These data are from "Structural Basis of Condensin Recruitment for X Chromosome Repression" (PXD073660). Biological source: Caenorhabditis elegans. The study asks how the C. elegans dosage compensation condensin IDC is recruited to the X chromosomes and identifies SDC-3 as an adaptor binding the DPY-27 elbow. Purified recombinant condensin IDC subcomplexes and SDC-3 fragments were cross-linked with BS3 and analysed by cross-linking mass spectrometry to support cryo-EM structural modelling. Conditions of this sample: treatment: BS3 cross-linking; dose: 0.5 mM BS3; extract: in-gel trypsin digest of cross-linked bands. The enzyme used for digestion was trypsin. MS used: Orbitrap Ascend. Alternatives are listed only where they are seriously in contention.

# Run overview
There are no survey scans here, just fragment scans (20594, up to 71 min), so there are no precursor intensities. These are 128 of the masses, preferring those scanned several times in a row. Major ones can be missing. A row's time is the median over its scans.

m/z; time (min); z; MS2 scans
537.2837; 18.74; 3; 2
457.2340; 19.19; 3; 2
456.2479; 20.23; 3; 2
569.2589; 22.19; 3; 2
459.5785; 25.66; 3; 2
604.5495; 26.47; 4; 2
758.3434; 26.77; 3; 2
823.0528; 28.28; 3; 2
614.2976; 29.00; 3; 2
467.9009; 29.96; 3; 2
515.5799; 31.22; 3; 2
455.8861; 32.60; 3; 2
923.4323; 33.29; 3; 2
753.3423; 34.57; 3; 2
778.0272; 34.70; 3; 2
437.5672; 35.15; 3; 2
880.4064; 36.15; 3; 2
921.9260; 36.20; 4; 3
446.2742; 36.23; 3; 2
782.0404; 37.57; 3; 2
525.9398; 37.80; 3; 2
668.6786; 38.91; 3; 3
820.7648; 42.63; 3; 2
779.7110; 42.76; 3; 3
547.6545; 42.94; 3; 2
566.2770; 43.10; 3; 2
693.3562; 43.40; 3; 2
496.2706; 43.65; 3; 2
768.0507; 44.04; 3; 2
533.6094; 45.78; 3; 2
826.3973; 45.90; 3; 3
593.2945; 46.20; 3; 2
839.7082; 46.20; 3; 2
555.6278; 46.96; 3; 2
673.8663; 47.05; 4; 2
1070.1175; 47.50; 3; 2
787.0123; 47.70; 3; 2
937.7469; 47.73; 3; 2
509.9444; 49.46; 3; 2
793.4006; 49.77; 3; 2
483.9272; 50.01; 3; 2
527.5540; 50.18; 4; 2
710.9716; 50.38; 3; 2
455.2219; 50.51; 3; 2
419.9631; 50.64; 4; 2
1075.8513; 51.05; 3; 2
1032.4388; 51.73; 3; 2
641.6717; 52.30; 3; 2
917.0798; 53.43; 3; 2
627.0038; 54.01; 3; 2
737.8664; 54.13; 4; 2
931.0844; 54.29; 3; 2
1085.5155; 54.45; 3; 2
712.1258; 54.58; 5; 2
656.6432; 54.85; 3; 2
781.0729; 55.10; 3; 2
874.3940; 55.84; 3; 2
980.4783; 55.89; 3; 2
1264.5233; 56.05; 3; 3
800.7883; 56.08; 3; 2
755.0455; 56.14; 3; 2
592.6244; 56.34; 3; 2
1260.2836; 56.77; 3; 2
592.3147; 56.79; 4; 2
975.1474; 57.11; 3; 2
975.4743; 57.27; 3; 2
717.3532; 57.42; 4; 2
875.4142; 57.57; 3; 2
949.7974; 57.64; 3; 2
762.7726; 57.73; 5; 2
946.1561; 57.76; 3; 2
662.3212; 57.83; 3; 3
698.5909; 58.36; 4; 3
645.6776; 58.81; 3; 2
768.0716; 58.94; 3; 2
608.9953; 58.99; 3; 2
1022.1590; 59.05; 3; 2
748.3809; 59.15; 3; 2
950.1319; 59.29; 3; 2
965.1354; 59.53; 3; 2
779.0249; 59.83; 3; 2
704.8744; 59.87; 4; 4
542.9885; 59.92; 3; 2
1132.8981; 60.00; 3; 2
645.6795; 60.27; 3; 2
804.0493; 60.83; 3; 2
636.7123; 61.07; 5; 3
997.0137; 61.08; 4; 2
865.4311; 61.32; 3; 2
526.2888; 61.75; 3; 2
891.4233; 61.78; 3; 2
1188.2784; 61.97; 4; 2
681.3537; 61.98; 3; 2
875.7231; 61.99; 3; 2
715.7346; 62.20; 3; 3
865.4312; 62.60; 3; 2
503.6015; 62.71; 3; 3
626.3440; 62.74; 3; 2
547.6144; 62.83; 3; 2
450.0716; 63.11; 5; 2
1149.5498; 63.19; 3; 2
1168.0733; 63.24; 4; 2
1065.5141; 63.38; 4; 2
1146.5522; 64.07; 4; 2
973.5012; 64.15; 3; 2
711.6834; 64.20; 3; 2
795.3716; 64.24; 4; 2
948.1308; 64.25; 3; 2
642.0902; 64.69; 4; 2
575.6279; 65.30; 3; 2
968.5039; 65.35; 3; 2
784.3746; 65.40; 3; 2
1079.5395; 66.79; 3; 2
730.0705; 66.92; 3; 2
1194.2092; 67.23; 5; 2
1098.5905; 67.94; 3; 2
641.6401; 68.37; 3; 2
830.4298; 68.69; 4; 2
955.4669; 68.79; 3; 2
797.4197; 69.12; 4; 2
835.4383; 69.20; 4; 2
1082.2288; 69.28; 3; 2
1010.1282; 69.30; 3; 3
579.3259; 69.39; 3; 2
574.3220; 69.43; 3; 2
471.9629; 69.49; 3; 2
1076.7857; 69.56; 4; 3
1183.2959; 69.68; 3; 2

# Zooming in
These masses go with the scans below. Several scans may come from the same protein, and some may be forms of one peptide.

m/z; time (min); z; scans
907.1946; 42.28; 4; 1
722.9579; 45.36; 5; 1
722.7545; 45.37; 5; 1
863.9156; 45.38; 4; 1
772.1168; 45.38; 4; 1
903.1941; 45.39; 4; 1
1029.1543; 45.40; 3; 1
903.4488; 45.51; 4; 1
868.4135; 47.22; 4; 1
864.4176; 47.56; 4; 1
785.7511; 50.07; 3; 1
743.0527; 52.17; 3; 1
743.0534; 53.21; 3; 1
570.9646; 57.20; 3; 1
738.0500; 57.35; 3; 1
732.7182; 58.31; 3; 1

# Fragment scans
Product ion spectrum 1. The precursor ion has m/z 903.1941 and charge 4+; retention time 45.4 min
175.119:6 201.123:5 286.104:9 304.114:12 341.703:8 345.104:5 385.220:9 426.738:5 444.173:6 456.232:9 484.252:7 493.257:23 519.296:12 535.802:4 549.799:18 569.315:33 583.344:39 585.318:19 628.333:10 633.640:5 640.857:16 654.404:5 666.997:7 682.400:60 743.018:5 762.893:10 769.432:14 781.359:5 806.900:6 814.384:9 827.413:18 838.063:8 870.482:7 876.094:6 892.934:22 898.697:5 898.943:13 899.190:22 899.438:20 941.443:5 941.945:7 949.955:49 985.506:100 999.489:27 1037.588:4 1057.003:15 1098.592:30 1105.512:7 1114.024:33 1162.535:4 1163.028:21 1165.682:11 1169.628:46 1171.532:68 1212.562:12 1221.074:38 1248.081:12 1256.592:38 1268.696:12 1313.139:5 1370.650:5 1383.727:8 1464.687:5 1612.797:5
ID: RNANLISTDIAVDNDVNMEEDDKPGPSRPATVR - 99%
Source protein: Condensin complex subunit capg-1 (capg-1, G5EFJ4)
What each peak is: 985.506 b9+; 1171.532 y21++; 682.400 b6+; 949.955 y17++; 1169.628 b11+; 583.344 y11++; 1221.074 y22++; 1256.592 y23++; 1114.024 y20++; 569.315 b5+; 1098.592 b10+; 999.489 y18++; 493.257 b9++; 899.190 parent-NH3++++ isotope; 892.934 y16++; 1163.028 y21-NH3++; 899.438 parent-NH3++++ 2nd isotope; 585.318 b11++; 549.799 b10++; 827.413 y15++; 640.857 y12++; 1057.003 y19++; 769.432 b7+; 898.943 parent-NH3++++; 519.296 y10++; 1248.081 y23-NH3++; 1268.696 b12+; 304.114 STD internal; 1212.562 y22-NH3++; 1165.682 y11+; 762.893 y14++; 456.232 b4+; 385.220 b7++; 814.384 y22+++; 286.104 STD-H2O internal; 341.703 b6++; 838.063 y23+++; 1383.727 b13+; 941.945 y17-NH3++ isotope; 870.482 b8+; 484.252 b9-H2O++; 1105.512 y20-NH3++; 175.119 y1+; 806.900 b15++; 444.173 VDND internal; 743.018 y20+++; 898.697 parent-H2O++++; 1464.687 y27++; 426.738 b8-H2O++; 781.359 y21+++; 1612.797 b15+; 1313.139 y24++; 345.104 DND internal; 633.640 y17+++; 654.404 a6+; 201.123 IS internal; 941.443 y17-NH3++; 1370.650 y25++; 1037.588 y10+; 1162.535 y21-H2O++

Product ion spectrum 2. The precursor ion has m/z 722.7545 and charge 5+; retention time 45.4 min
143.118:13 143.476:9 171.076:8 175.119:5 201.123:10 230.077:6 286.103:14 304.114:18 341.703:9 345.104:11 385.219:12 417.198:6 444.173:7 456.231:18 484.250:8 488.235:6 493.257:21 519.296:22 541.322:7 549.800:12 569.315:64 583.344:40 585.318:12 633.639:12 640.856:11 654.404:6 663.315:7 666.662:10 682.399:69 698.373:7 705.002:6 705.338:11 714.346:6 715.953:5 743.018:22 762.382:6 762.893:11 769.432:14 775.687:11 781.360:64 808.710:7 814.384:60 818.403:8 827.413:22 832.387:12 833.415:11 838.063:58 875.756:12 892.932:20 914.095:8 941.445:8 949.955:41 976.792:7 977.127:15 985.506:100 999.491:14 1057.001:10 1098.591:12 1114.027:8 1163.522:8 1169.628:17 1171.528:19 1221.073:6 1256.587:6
Same neutral mass as scan 1, at another charge and at about the same time. Recurring here: that scan's y20++, y20+++, y21++, y21+++, y22++, y22+++, y23++ and y23+++.
ID: RNANLISTDIAVDNDVNMEEDDKPGPSRPATVR - 99%
Source protein: Condensin complex subunit capg-1 (capg-1, G5EFJ4)
What each peak is: 985.506 b9+; 682.399 b6+; 569.315 b5+; 781.360 y21+++; 814.384 y22+++; 838.063 y23+++; 949.955 y17++; 583.344 y11++; 827.413 y15++; 519.296 y10++; 743.018 y20+++; 493.257 b9++; 892.932 y16++; 1171.528 y21++; 304.114 STD internal; 456.231 b4+; 1169.628 b11+; 977.127 y27+++ isotope; 286.103 STD-H2O internal; 999.491 y18++; 769.432 b7+; 875.756 y24+++; 585.318 b11++; 1098.591 b10+; 385.219 b7++; 633.639 y17+++; 549.800 b10++; 640.856 y12++; 705.338 y19+++ isotope; 345.104 DND internal; 762.893 y14++; 666.662 y18+++; 201.123 IS internal; 1057.001 y19++; 341.703 b6++; 941.445 y17-NH3++; 914.095 y25+++; 484.250 b9-H2O++; 1114.027 y20++; 818.403 y15-H2O++; 541.322 a5+; 976.792 y27+++; 444.173 VDND internal; 698.373 y13++; 1221.073 y22++; 705.002 y19+++; 1256.587 y23++; 417.198 ISTD internal; 654.404 a6+; 230.077 DN internal; 175.119 y1+

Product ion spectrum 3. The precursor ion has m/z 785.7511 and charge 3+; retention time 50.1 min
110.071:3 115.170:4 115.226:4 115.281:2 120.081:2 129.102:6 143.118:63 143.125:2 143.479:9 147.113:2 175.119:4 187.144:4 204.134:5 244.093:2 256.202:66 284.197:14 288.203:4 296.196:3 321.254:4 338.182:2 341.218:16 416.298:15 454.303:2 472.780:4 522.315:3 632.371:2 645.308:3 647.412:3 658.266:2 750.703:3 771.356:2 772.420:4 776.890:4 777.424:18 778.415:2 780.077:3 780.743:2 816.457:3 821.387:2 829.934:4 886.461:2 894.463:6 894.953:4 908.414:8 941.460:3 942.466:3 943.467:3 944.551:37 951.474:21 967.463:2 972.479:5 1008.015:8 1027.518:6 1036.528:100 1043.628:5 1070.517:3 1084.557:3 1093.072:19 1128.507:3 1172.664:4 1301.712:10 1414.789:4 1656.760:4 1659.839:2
ID: (cam)-ILGLNEDEIEEVPSKTDLRK - 85%
Source protein: Condensin complex subunit capg-1 (capg-1, G5EFJ4)
What each peak is: 1036.528 y18++; 256.202 a2+; 143.118 a1+; 944.551 y8+; 951.474 y16++; 1093.072 y19++; 341.218 b3+; 416.298 y3+; 284.197 b2+; 1301.712 y11+; 1008.015 y17++; 129.102 y1-H2O+; 894.463 y15++; 1027.518 y18-H2O++; 1043.628 y9+; 472.780 y8++; 829.934 y14++; 772.420 y13++; 1172.664 y10+; 1414.789 y12+; 1084.557 y19-NH3++; 942.466 y16-H2O++; 522.315 y9++; 780.077 parent-NH3+++; 941.460 b8+; 632.371 y5+; 147.113 y1+; 454.303 b4+; 244.093 NE internal

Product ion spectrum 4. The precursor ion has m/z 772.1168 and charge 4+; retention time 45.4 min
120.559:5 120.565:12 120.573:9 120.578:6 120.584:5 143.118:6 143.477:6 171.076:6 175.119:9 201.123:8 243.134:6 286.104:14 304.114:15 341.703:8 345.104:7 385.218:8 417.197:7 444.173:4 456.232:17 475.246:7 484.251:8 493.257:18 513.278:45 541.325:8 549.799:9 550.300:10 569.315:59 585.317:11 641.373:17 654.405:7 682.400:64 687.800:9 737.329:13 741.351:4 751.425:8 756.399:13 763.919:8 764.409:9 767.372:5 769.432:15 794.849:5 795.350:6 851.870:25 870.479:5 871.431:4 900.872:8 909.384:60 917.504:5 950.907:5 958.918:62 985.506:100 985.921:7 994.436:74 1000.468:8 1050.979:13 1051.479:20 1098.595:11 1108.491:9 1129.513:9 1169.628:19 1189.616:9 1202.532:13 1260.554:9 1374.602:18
Against scan 2, the neutral mass is about 524.30 Da lighter. Recurring here: that scan's b7++, b9+, b9++, b10+, b10++, b11+, b11++ and y1+. Shifted by that mass, divided by the ion's charge: scan 2's y17++ to 687.800 (y12++ here), y18++ to 737.329 (y13++ here), y19++ to 794.849 (y14++ here), y20++ to 851.870 (y15++ here), y21++ to 909.384 (y16++ here).
ID: RNANLISTDIAVDNDVNMEEDDKPGPSR - 99%
Source protein: Condensin complex subunit capg-1 (capg-1, G5EFJ4)
What each peak is: 985.506 b9+; 994.436 y18++; 682.400 b6+; 958.918 y17++; 909.384 y16++; 569.315 b5+; 513.278 y5+; 851.870 y15++; 1051.479 y19++ isotope; 1169.628 b11+; 493.257 b9++; 1374.602 y12+; 641.373 y6+; 456.232 b4+; 304.114 STD internal; 769.432 b7+; 286.104 STD-H2O internal; 1202.532 y22++; 1050.979 y19++; 756.399 y7+; 737.329 y13++; 1098.595 b10+; 585.317 b11++; 550.300 b10++ isotope; 1129.513 y10+; 549.799 b10++; 1108.491 y20++; 1260.554 y11+; 175.119 y1+; 687.800 y12++; 1000.468 y9+; 341.703 b6++; 201.123 IS internal; 484.251 b9-H2O++; 751.425 b7-H2O+; 385.218 b7++; 900.872 y16-NH3++; 654.405 a6+; 985.921 y18-NH3++; 345.104 DND internal; 417.197 ISTD internal; 795.350 y14++ isotope; 870.479 b8+; 794.849 y14++; 444.173 VDND internal; 871.431 y8+

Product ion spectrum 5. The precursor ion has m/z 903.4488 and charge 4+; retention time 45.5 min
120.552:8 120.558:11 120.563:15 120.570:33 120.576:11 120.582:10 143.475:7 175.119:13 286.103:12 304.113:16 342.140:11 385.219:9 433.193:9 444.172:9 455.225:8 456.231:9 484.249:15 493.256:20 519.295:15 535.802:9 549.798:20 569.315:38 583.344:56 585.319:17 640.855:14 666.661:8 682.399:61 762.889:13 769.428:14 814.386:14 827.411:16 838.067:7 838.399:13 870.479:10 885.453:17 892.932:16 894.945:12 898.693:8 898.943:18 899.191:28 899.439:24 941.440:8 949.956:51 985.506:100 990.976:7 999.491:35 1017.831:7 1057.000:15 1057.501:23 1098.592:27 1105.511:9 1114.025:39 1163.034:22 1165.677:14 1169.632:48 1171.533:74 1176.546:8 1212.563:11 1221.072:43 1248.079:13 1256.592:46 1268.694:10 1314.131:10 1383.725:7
ID: RNANLISTDIAVDNDVNMEEDDKPGPSRPATVR selected as M+1 - 99%
Source protein: Condensin complex subunit capg-1 (capg-1, G5EFJ4)
What each peak is: 985.506 b9+; 1171.533 y21++; 682.399 b6+; 583.344 y11++; 949.956 y17++; 1169.632 b11+; 1256.592 y23++; 1221.072 y22++; 1114.025 y20++; 569.315 b5+; 999.491 y18++; 899.191 parent-NH3++++ isotope; 1098.592 b10+; 899.439 parent-NH3++++ 2nd isotope; 1057.501 y19++ isotope; 1163.034 y21-NH3++; 493.256 b9++; 549.798 b10++; 898.943 parent-NH3++++; 585.319 b11++; 892.932 y16++; 304.113 STD internal; 827.411 y15++; 519.295 y10++; 1057.000 y19++; 484.249 b9-H2O++; 1165.677 y11+; 769.428 b7+; 640.855 y12++; 814.386 y22+++; 762.889 y14++; 1248.079 y23-NH3++; 175.119 y1+; 838.399 y23+++ isotope; 286.103 STD-H2O internal; 1212.563 y22-NH3++; 1268.694 b12+; 870.479 b8+; 385.219 b7++; 456.231 b4+; 444.172 VDND internal; 1105.511 y20-NH3++; 666.661 y18+++; 941.440 y17-NH3++; 898.693 parent-H2O++++; 990.976 y18-NH3++; 1383.725 b13+; 838.067 y23+++

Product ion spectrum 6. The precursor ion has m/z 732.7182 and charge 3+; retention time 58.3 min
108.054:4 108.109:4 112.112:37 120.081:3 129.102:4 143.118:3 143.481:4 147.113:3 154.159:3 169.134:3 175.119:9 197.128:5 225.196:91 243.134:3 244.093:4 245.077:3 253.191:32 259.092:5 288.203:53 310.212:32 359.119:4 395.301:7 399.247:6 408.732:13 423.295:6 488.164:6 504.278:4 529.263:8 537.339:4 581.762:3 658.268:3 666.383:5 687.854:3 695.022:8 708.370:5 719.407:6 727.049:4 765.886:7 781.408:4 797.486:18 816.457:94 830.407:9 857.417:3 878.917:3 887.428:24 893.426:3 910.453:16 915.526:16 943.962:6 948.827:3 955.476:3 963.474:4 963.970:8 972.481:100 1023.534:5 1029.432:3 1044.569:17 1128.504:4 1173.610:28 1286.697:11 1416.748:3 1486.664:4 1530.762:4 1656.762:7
ID: (+26)-ILGLNEDEIEEVPSKTDLR - 85%
Source protein: Condensin complex subunit capg-1 (capg-1, G5EFJ4)
What each peak is: 972.481 y17++; 816.457 y7+; 225.196 a2+; 288.203 y2+; 112.112 a1+; 253.191 b2+; 310.212 b3+; 1173.610 y10+; 887.428 y15++; 1044.569 y9+; 915.526 y8+; 910.453 b8+; 408.732 y7++; 1286.697 y11+; 175.119 y1+; 830.407 y14++; 963.970 y17-NH3++; 529.263 PSKTD internal; 395.301 a4+; 765.886 y13++; 943.962 y16++; 423.295 b4+; 488.164 NEDE internal; 719.407 y6+; 708.370 y12++; 197.128 VP internal; 666.383 b6+; 259.092 EE internal; 1023.534 b9+; 537.339 b5+; 1530.762 y13+; 963.474 y17-H2O++; 504.278 y4+; 359.119 NED internal; 244.093 NE internal; 781.408 b7+; 727.049 parent-NH3+++; 169.134 VP-CO internal; 243.134 EI internal; 878.917 y15-NH3++; 245.077 ED internal; 893.426 b8-NH3+

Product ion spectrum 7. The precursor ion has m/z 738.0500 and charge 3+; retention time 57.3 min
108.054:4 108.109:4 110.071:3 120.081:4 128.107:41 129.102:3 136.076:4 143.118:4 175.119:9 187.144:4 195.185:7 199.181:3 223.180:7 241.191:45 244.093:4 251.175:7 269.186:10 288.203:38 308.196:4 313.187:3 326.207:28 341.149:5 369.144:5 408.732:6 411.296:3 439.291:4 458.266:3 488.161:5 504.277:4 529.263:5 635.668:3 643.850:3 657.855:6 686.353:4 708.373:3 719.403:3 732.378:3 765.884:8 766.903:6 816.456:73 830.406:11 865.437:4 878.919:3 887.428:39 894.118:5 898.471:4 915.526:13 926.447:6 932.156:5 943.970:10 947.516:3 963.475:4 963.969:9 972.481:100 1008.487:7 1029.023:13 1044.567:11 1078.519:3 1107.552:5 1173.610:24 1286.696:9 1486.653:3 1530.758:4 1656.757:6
Compared with scan 6, this peptide measures about 16.00 Da heavier. Recurring here: scan 6's y11+, y12++, y13+, y13++, y14++, y15++, y16++ and y17++. Moved by the same mass: that scan's b2+ to 269.186, b3+ to 326.207, b4+ to 439.291, b8+ to 926.447.
ID: (ac)-ILGLNEDEIEEVPSKTDLR - 75%
Source protein: Condensin complex subunit capg-1 (capg-1, G5EFJ4), if the peptide is right
What each peak is: 972.481 y17++; 816.456 y7+; 241.191 a2+; 128.107 a1+; 887.428 y15++; 288.203 y2+; 326.207 b3+; 1173.610 y10+; 1029.023 y18++; 915.526 y8+; 830.406 y14++; 1044.567 y9+; 269.186 b2+; 943.970 y16++; 175.119 y1+; 1286.696 y11+; 963.969 y17-NH3++; 765.884 y13++; 251.175 b2-H2O+; 408.732 y7++; 926.447 b8+; 529.263 PSKTD internal; 488.161 NEDE internal; 244.093 NE internal; 963.475 y17-H2O++; 439.291 b4+; 1530.758 y13+; 308.196 b3-H2O+; 504.277 y4+; 686.353 y18+++; 878.919 y15-NH3++; 708.373 y12++; 719.403 y6+; 643.850 y11++; 411.296 a4+; 313.187 PSK internal; 732.378 parent-NH3+++; 458.266 y8++

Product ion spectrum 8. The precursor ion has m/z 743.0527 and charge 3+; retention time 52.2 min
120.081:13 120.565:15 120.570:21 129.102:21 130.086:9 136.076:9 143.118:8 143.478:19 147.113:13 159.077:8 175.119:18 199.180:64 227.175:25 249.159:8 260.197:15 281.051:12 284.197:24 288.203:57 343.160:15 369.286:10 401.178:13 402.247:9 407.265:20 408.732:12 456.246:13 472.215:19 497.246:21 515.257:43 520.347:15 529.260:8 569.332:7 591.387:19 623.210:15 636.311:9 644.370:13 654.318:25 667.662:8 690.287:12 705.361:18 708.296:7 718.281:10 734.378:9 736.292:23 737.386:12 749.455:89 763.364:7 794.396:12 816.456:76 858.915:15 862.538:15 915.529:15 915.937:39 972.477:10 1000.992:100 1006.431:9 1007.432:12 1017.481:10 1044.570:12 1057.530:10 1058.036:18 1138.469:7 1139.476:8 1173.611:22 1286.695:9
ID: ILGLNEDE(cam)IEEVPSKTDLR - 35% / ILGLNED(cam)EIEEVPSKTDLR - 35%
Source protein: Condensin complex subunit capg-1 (capg-1, G5EFJ4), if the peptide is right
What each peak is (top candidate): 1000.992 y17++; 816.456 y7+; 199.180 a2+; 288.203 y2+; 915.937 y15++; 227.175 b2+; 284.197 b3+; 1173.611 y10+; 705.361 y18+++; 175.119 y1+; 1058.036 y18++ isotope; 858.915 y14++; 915.529 y8+; 794.396 y13++; 1044.570 y9+; 408.732 y7++; 972.477 y16++; 1057.530 y18++; 1286.695 y11+; 667.662 y17+++; 529.260 PSKTD internal

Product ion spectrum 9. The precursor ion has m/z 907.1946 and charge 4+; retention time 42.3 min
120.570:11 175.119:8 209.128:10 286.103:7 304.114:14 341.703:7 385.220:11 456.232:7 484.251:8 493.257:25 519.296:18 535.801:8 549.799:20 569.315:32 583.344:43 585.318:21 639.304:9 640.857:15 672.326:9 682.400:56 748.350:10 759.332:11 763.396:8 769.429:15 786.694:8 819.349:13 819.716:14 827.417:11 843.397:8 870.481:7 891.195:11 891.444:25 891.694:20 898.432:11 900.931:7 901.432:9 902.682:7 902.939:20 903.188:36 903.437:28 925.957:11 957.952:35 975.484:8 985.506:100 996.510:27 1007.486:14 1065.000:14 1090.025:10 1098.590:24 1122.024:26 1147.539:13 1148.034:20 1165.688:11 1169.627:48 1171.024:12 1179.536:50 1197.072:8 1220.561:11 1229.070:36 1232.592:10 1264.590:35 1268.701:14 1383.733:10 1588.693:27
Relative to scan 1, the neutral mass is about 16.00 Da heavier. Recurring here: that scan's b12+, b13+, y1+, y10++, y11+, y11++, y12++ and y15++. Moved by the same mass, divided by the ion's charge: scan 1's y16++ to 900.931, y17++ to 957.952, y18++ to 1007.486, y19++ to 1065.000, y20++ to 1122.024.
ID: RNANLISTDIAVDNDVNM(ox)EEDDKPGPSRPATVR - 99%
Source protein: Condensin complex subunit capg-1 (capg-1, G5EFJ4)
What each peak is: 985.506 b9+; 682.400 b6+; 1179.536 y21++; 1169.627 b11+; 583.344 y11++; 1229.070 y22++; 903.188 parent-NH3++++ isotope; 957.952 y17++; 1264.590 y23++; 569.315 b5+; 903.437 parent-NH3++++ 2nd isotope; 1122.024 y20++; 493.257 b9++; 891.444 parent-CH4SO++++ isotope; 1098.590 b10+; 585.318 b11++; 549.799 b10++; 902.939 parent-NH3++++; 1148.034 y21-CH4SO++ isotope; 891.694 parent-CH4SO++++ 2nd isotope; 519.296 y10++; 640.857 y12++; 769.429 b7+; 1007.486 y18++; 1268.701 b12+; 819.716 y22+++; 1065.000 y19++; 304.114 STD internal; 1147.539 y21-CH4SO++; 1171.024 y21-NH3++; 1165.688 y11+; 827.417 y15++; 891.195 parent-CH4SO++++; 925.957 y17-CH4SO++; 1220.561 y22-NH3++; 385.220 b7++; 1232.592 y23-CH4SO++; 1383.733 b13+; 748.350 y20+++; 1090.025 y20-CH4SO++; 901.432 y16++ isotope; 975.484 y18-CH4SO++; 1197.072 y22-CH4SO++; 484.251 b9-H2O++; 786.694 y21+++; 175.119 y1+; 843.397 y23+++; 341.703 b6++; 870.481 b8+; 902.682 parent-H2O++++; 456.232 b4+; 900.931 y16++; 286.103 STD-H2O internal

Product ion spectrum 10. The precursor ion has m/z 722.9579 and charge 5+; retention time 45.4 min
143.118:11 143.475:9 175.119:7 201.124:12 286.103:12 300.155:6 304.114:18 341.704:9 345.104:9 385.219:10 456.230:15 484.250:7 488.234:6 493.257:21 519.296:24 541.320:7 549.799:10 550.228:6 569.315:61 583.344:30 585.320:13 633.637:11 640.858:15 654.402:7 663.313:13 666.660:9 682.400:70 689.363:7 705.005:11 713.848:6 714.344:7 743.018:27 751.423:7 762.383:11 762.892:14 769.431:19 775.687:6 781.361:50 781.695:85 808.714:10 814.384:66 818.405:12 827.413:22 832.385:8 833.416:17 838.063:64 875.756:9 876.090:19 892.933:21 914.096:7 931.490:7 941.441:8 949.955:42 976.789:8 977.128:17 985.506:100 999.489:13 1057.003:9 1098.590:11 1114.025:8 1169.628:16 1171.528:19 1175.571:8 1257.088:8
ID: RNANLISTDIAVDNDVNMEEDDKPGPSRPATVR selected as M+1 - 98%
Source protein: Condensin complex subunit capg-1 (capg-1, G5EFJ4)
What each peak is: 985.506 b9+; 781.695 y21+++ isotope; 682.400 b6+; 814.384 y22+++; 838.063 y23+++; 569.315 b5+; 781.361 y21+++; 949.955 y17++; 583.344 y11++; 743.018 y20+++; 519.296 y10++; 827.413 y15++; 892.933 y16++; 493.257 b9++; 1171.528 y21++; 876.090 y24+++ isotope; 769.431 b7+; 304.114 STD internal; 977.128 y27+++ isotope; 1169.628 b11+; 640.858 y12++; 456.230 b4+; 762.892 y14++; 999.489 y18++; 585.320 b11++; 818.405 y15-H2O++; 201.124 IS internal; 286.103 STD-H2O internal; 705.005 y19+++; 633.637 y17+++; 1098.590 b10+; 549.799 b10++; 385.219 b7++; 345.104 DND internal; 875.756 y24+++; 341.704 b6++; 1057.003 y19++; 666.660 y18+++; 1114.025 y20++; 941.441 y17-NH3++; 976.789 y27+++; 914.096 y25+++; 175.119 y1+; 689.363 y13-H2O++; 654.402 a6+; 751.423 b7-H2O+; 484.250 b9-H2O++; 541.320 a5+; 300.155 DIA internal

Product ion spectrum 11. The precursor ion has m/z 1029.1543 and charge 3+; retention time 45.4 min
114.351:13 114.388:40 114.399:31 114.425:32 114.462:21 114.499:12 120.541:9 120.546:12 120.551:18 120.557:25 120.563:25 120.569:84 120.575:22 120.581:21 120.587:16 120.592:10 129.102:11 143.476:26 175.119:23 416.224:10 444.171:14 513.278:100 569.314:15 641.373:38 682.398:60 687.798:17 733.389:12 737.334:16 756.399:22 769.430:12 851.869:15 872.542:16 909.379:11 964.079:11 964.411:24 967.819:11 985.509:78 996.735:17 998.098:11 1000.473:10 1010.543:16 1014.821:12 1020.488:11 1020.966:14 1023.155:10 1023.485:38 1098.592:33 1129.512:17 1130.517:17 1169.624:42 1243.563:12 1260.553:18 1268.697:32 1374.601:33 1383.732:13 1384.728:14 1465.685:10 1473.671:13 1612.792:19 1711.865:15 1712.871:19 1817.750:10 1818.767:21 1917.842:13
The same neutral mass as scan 4, in a different charge state and at about the same time. Recurring here: that scan's y9+, y10+, y11+, y12+, y12++, y13++, y15++ and y16++.
ID: RNANLISTDIAVDNDVNMEEDDKPGPSR - 99%
Source protein: Condensin complex subunit capg-1 (capg-1, G5EFJ4)
What each peak is: 513.278 y5+; 985.509 b9+; 682.398 b6+; 1169.624 b11+; 1023.485 parent-NH3+++; 641.373 y6+; 1374.601 y12+; 1098.592 b10+; 1268.697 b12+; 175.119 y1+; 756.399 y7+; 1818.767 y16+ isotope; 1612.792 b15+; 1712.871 b16+ isotope; 1260.553 y11+; 1130.517 y10+ isotope; 687.798 y12++; 1129.512 y10+; 737.334 y13++; 569.314 b5+; 851.869 y15++; 1711.865 b16+; 1384.728 b13+ isotope; 444.171 VDND internal; 1383.732 b13+; 1473.671 y13+; 769.430 b7+; 909.379 y16++; 1000.473 y9+; 1817.750 y16+; 1023.155 parent-H2O+++; 416.224 y4+

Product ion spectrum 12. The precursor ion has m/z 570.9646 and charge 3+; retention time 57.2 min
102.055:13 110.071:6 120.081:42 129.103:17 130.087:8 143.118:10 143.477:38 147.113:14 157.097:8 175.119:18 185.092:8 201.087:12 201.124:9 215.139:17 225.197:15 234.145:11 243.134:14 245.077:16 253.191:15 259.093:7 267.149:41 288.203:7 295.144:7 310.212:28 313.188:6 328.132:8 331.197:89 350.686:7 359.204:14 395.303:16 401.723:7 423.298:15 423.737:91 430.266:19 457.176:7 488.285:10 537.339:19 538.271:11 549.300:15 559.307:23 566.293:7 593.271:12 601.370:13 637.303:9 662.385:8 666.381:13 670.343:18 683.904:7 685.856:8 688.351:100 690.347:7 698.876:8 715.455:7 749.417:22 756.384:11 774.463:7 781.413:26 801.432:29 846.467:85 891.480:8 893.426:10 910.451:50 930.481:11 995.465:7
Relative to scan 6, the neutral mass is about 485.26 Da lighter. The peaks in common include that scan's b2+, b3+, b4+, b5+, b6+, b7+ and b8+. Shifted by that mass: that scan's y6+ to 234.145 (y2+ here), y7+ to 331.197 (y3+ here), y8+ to 430.266 (y4+ here), y9+ to 559.307 (y5+ here), y10+ to 688.351 (y6+ here).
ID: (+26)-ILGLNEDEIEEVPSK - 85%
Source protein: Condensin complex subunit capg-1 (capg-1, G5EFJ4)
What each peak is: 688.351 y6+; 331.197 y3+; 910.451 b8+; 801.432 y7+; 310.212 b3+; 781.413 b7+; 559.307 y5+; 430.266 y4+; 537.339 b5+; 670.343 y6-H2O+; 215.139 EI-CO internal; 129.103 y1-H2O+; 245.077 ED internal; 395.303 a4+; 423.298 b4+; 253.191 b2+; 225.197 a2+; 147.113 y1+; 243.134 EI internal; 666.381 b6+; 102.055 immonium E; 930.481 y8+; 234.145 y2+; 893.426 b8-NH3+; 157.097 y3-H2O++; 185.092 PS internal; 130.087 y1-NH3+; 259.093 EE internal; 313.188 y3-H2O+

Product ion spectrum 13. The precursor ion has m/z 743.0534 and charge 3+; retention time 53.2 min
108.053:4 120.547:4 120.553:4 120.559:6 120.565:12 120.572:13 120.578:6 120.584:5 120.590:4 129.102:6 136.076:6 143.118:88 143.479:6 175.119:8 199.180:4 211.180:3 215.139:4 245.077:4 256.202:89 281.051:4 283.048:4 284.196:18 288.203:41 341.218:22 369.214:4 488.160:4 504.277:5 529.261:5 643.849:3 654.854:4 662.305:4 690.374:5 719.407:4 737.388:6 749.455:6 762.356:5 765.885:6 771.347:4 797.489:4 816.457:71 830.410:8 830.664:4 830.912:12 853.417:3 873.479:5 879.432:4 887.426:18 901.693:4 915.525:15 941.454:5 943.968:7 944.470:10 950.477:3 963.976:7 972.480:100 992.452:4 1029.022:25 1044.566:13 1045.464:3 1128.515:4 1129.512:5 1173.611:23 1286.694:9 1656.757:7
Relative to scan 6, this peptide measures about 31.01 Da heavier. Recurring here: scan 6's y9+, y10+, y11+, y13++, y14++, y15++, y16++ and y17++. Shifted by that mass: that scan's b2+ to 284.196, b3+ to 341.218, b8+ to 941.454.
ID: (cam)-ILGLNEDEIEEVPSKTDLR - 80%
Source protein: Condensin complex subunit capg-1 (capg-1, G5EFJ4), if the peptide is right
What each peak is: 972.480 y17++; 256.202 a2+; 143.118 a1+; 816.457 y7+; 288.203 y2+; 1029.022 y18++; 1173.611 y10+; 341.218 b3+; 284.196 b2+; 887.426 y15++; 915.525 y8+; 1044.566 y9+; 830.912 y14++ isotope; 944.470 y16++ isotope; 1286.694 y11+; 175.119 y1+; 830.410 y14++; 963.976 y17-NH3++; 943.968 y16++; 765.885 y13++; 529.261 PSKTD internal; 941.454 b8+; 504.277 y4+; 488.160 NEDE internal; 719.407 y6+; 245.077 ED internal; 643.849 y11++

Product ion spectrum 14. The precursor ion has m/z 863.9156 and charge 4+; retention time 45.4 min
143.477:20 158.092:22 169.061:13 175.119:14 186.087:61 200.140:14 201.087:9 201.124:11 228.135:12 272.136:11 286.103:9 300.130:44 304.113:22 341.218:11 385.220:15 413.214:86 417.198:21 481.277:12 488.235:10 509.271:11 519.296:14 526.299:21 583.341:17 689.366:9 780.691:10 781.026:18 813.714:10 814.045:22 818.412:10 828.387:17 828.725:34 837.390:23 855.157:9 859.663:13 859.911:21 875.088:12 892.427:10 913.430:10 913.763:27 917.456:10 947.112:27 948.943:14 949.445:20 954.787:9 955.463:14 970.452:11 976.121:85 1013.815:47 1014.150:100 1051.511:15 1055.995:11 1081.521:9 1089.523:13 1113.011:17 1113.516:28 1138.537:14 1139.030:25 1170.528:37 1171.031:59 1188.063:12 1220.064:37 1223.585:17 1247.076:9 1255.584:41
ID: NANLISTDIAVDNDVN(-nh3)M(ox)EEDDKPGPSRPATVR - 25%
Source protein: Condensin complex subunit capg-1 (capg-1, G5EFJ4), if the peptide is right
What each peak is: 1014.150 y28+++; 413.214 b4+; 186.087 b2+; 1171.031 y21++; 300.130 b3+; 1113.516 y20++; 913.763 y25+++; 1139.030 y21-CH4SO++; 814.045 y22+++; 304.113 STD internal; 158.092 a2+; 859.911 parent-NH3++++ isotope; 417.198 ISTD internal; 526.299 b5+; 949.445 y17++; 781.026 y21+++; 583.341 y11++; 385.220 y7-NH3++; 519.296 y10++; 200.140 NL-CO internal; 175.119 y1+; 859.663 parent-NH3++++; 169.061 b2-NH3+; 228.135 NL internal; 509.271 b5-NH3+; 272.136 a3+; 201.124 IS internal; 341.218 y6-H2O++; 818.412 y15-H2O++; 892.427 y16-NH3++; 1081.521 y20-CH4SO++; 689.366 y13-H2O++; 286.103 STD-H2O internal; 1247.076 y23-H2O++

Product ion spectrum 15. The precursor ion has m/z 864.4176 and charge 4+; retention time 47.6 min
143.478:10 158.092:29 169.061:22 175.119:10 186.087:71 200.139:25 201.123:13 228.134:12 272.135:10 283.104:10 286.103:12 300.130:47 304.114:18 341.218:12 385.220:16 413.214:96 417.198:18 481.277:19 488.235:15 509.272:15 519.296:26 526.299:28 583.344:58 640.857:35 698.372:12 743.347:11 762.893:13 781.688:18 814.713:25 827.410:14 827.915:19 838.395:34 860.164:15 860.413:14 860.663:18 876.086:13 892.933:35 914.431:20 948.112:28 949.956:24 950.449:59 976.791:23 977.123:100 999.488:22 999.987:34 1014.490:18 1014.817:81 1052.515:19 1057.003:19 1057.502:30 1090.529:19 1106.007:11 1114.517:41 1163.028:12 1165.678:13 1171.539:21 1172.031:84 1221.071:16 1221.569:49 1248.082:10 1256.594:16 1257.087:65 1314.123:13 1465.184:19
Relative to scan 2, this peptide measures about 155.09 Da lighter. The peaks in common include that scan's y12++, y13++, y14++, y15++, y16++, y17++, y18++ and y19++.
ID: NANLISTDIAVDN(deam)DVNMEEDDKPGPSRPATVR - 60% / NANLISTDIAVDNDVN(deam)MEEDDKPGPSRPATVR - 40%
Source protein: Condensin complex subunit capg-1 (capg-1, G5EFJ4)
What each peak is (top candidate): 977.123 y27+++; 413.214 b4+; 1172.031 y21++; 1014.817 y28+++; 186.087 b2+; 1257.087 y23++; 583.344 y11++; 1221.569 y22++; 300.130 b3+; 1114.517 y20++; 892.933 y16++; 640.857 y12++; 999.987 y18++ isotope; 838.395 y23+++; 1057.502 y19++ isotope; 158.092 a2+; 948.112 y26+++; 526.299 b5+; 519.296 y10++; 200.139 NL-CO internal; 814.713 y22+++; 949.956 y17++; 999.488 y18++; 169.061 b2-NH3+; 914.431 y25+++; 1090.529 y30+++; 1465.184 y27++; 1052.515 y29+++; 827.915 y15++ isotope; 1057.003 y19++; 304.114 STD internal; 417.198 ISTD internal; 860.663 parent-NH3++++ 2nd isotope; 781.688 y21+++; 385.220 y7-NH3++; 509.272 b5-NH3+; 860.164 parent-NH3++++; 860.413 parent-NH3++++ isotope; 827.410 y15++; 762.893 y14++; 1165.678 y11+; 201.123 IS internal; 876.086 y24+++; 1163.028 y21-H2O++; 698.372 y13++; 286.103 STD-H2O internal; 228.134 NL internal; 341.218 NLI internal; 743.347 y20+++; 1106.007 y20-NH3++; 272.135 a3+; 175.119 y1+; 1248.082 y23-H2O++; 283.104 b3-NH3+

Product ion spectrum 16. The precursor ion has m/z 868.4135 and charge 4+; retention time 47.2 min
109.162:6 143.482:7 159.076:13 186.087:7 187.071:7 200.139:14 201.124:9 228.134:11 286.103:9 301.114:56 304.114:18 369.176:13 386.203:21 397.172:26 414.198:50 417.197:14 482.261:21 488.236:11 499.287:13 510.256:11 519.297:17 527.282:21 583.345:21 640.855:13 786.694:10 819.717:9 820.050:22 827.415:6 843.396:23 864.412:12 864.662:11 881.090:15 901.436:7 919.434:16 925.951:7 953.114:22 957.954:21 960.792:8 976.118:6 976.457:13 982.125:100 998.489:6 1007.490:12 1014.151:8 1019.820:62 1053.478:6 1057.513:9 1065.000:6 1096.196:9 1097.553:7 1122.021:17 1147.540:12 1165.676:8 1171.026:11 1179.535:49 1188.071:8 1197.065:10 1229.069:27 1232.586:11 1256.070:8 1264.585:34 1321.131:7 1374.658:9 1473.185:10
Compared with scan 9, the neutral mass is about 155.12 Da lighter. The peaks in common include scan 9's y19++, y20++, y21++, y21+++, y22++, y22+++, y23++ and y23+++. Moved by the same mass: that scan's b4+ to 301.114 (b3+ here), b5+ to 414.198 (b4+ here), b6+ to 527.282 (b5+ here).
ID: NAN(deam)LISTDIAVDNDVNM(ox)EEDDKPGPSRPATVR - 60% / N(deam)ANLISTDIAVDNDVNM(ox)EEDDKPGPSRPATVR - 35%
Source protein: Condensin complex subunit capg-1 (capg-1, G5EFJ4)
What each peak is (top candidate): 982.125 y27+++; 1019.820 y28+++; 301.114 b3+; 414.198 b4+; 1179.535 y21++; 1264.585 y23++; 1229.069 y22++; 397.172 b4-NH3+; 843.396 y23+++; 820.050 y22+++ isotope; 953.114 y26+++; 527.282 b5+; 583.345 y11++; 386.203 a4+; 957.954 y17++; 304.114 STD internal; 519.297 y10++; 1122.021 y20++; 919.434 y25+++; 881.090 y24+++; 417.197 ISTD internal; 159.076 AN(deam)-CO internal; 640.855 y12++; 499.287 a5+; 1147.540 y21-CH4SO++; 1007.490 y18++; 1232.586 y23-CH4SO++; 1171.026 y21-NH3++; 510.256 b5-NH3+; 1197.065 y22-CH4SO++; 786.694 y21+++; 819.717 y22+++; 1057.513 y29+++; 286.103 STD-H2O internal; 201.124 IS internal; 1256.070 y23-NH3++; 1165.676 y11+; 925.951 y17-CH4SO++; 187.071 AN(deam) internal; 186.087 b2+; 1321.131 y24++; 827.415 y15++; 1065.000 y19++; 998.489 y18-H2O++

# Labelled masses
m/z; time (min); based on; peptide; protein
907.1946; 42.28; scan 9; RNANLISTDIAVDNDVNM(ox)EEDDKPGPSRPATVR; capg-1
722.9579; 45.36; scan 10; RNANLISTDIAVDNDVNMEEDDKPGPSRPATVR selected as M+1; capg-1
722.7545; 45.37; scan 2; RNANLISTDIAVDNDVNMEEDDKPGPSRPATVR; capg-1
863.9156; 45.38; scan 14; NANLISTDIAVDNDVN(-nh3)M(ox)EEDDKPGPSRPATVR (only a guess); capg-1, if the peptide is right
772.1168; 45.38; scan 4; RNANLISTDIAVDNDVNMEEDDKPGPSR; capg-1
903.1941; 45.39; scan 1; RNANLISTDIAVDNDVNMEEDDKPGPSRPATVR; capg-1
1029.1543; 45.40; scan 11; RNANLISTDIAVDNDVNMEEDDKPGPSR; capg-1
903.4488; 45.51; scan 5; RNANLISTDIAVDNDVNMEEDDKPGPSRPATVR selected as M+1; capg-1
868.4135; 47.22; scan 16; NAN(deam)LISTDIAVDNDVNM(ox)EEDDKPGPSRPATVR (site uncertain); capg-1
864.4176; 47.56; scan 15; NANLISTDIAVDN(deam)DVNMEEDDKPGPSRPATVR (site uncertain); capg-1
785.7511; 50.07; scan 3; (cam)-ILGLNEDEIEEVPSKTDLRK; capg-1
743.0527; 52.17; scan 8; ILGLNEDE(cam)IEEVPSKTDLR (only a guess); capg-1, if the peptide is right
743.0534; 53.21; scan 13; (cam)-ILGLNEDEIEEVPSKTDLR (uncertain); capg-1, if the peptide is right
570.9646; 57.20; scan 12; (+26)-ILGLNEDEIEEVPSK; capg-1
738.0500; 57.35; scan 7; (ac)-ILGLNEDEIEEVPSKTDLR (uncertain); capg-1, if the peptide is right
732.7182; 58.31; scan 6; (+26)-ILGLNEDEIEEVPSKTDLR; capg-1

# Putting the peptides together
- Scans 1, 2, 3, 4, 5, 6, 9, 10, 11, 12, 15 and 16: 6 peptides of Condensin complex subunit capg-1 (capg-1, G5EFJ4). These scans cover residues 1025-1044 and 1054-1086 of its 1153 residues. Scans 7, 8, 13 and 14 may belong here too.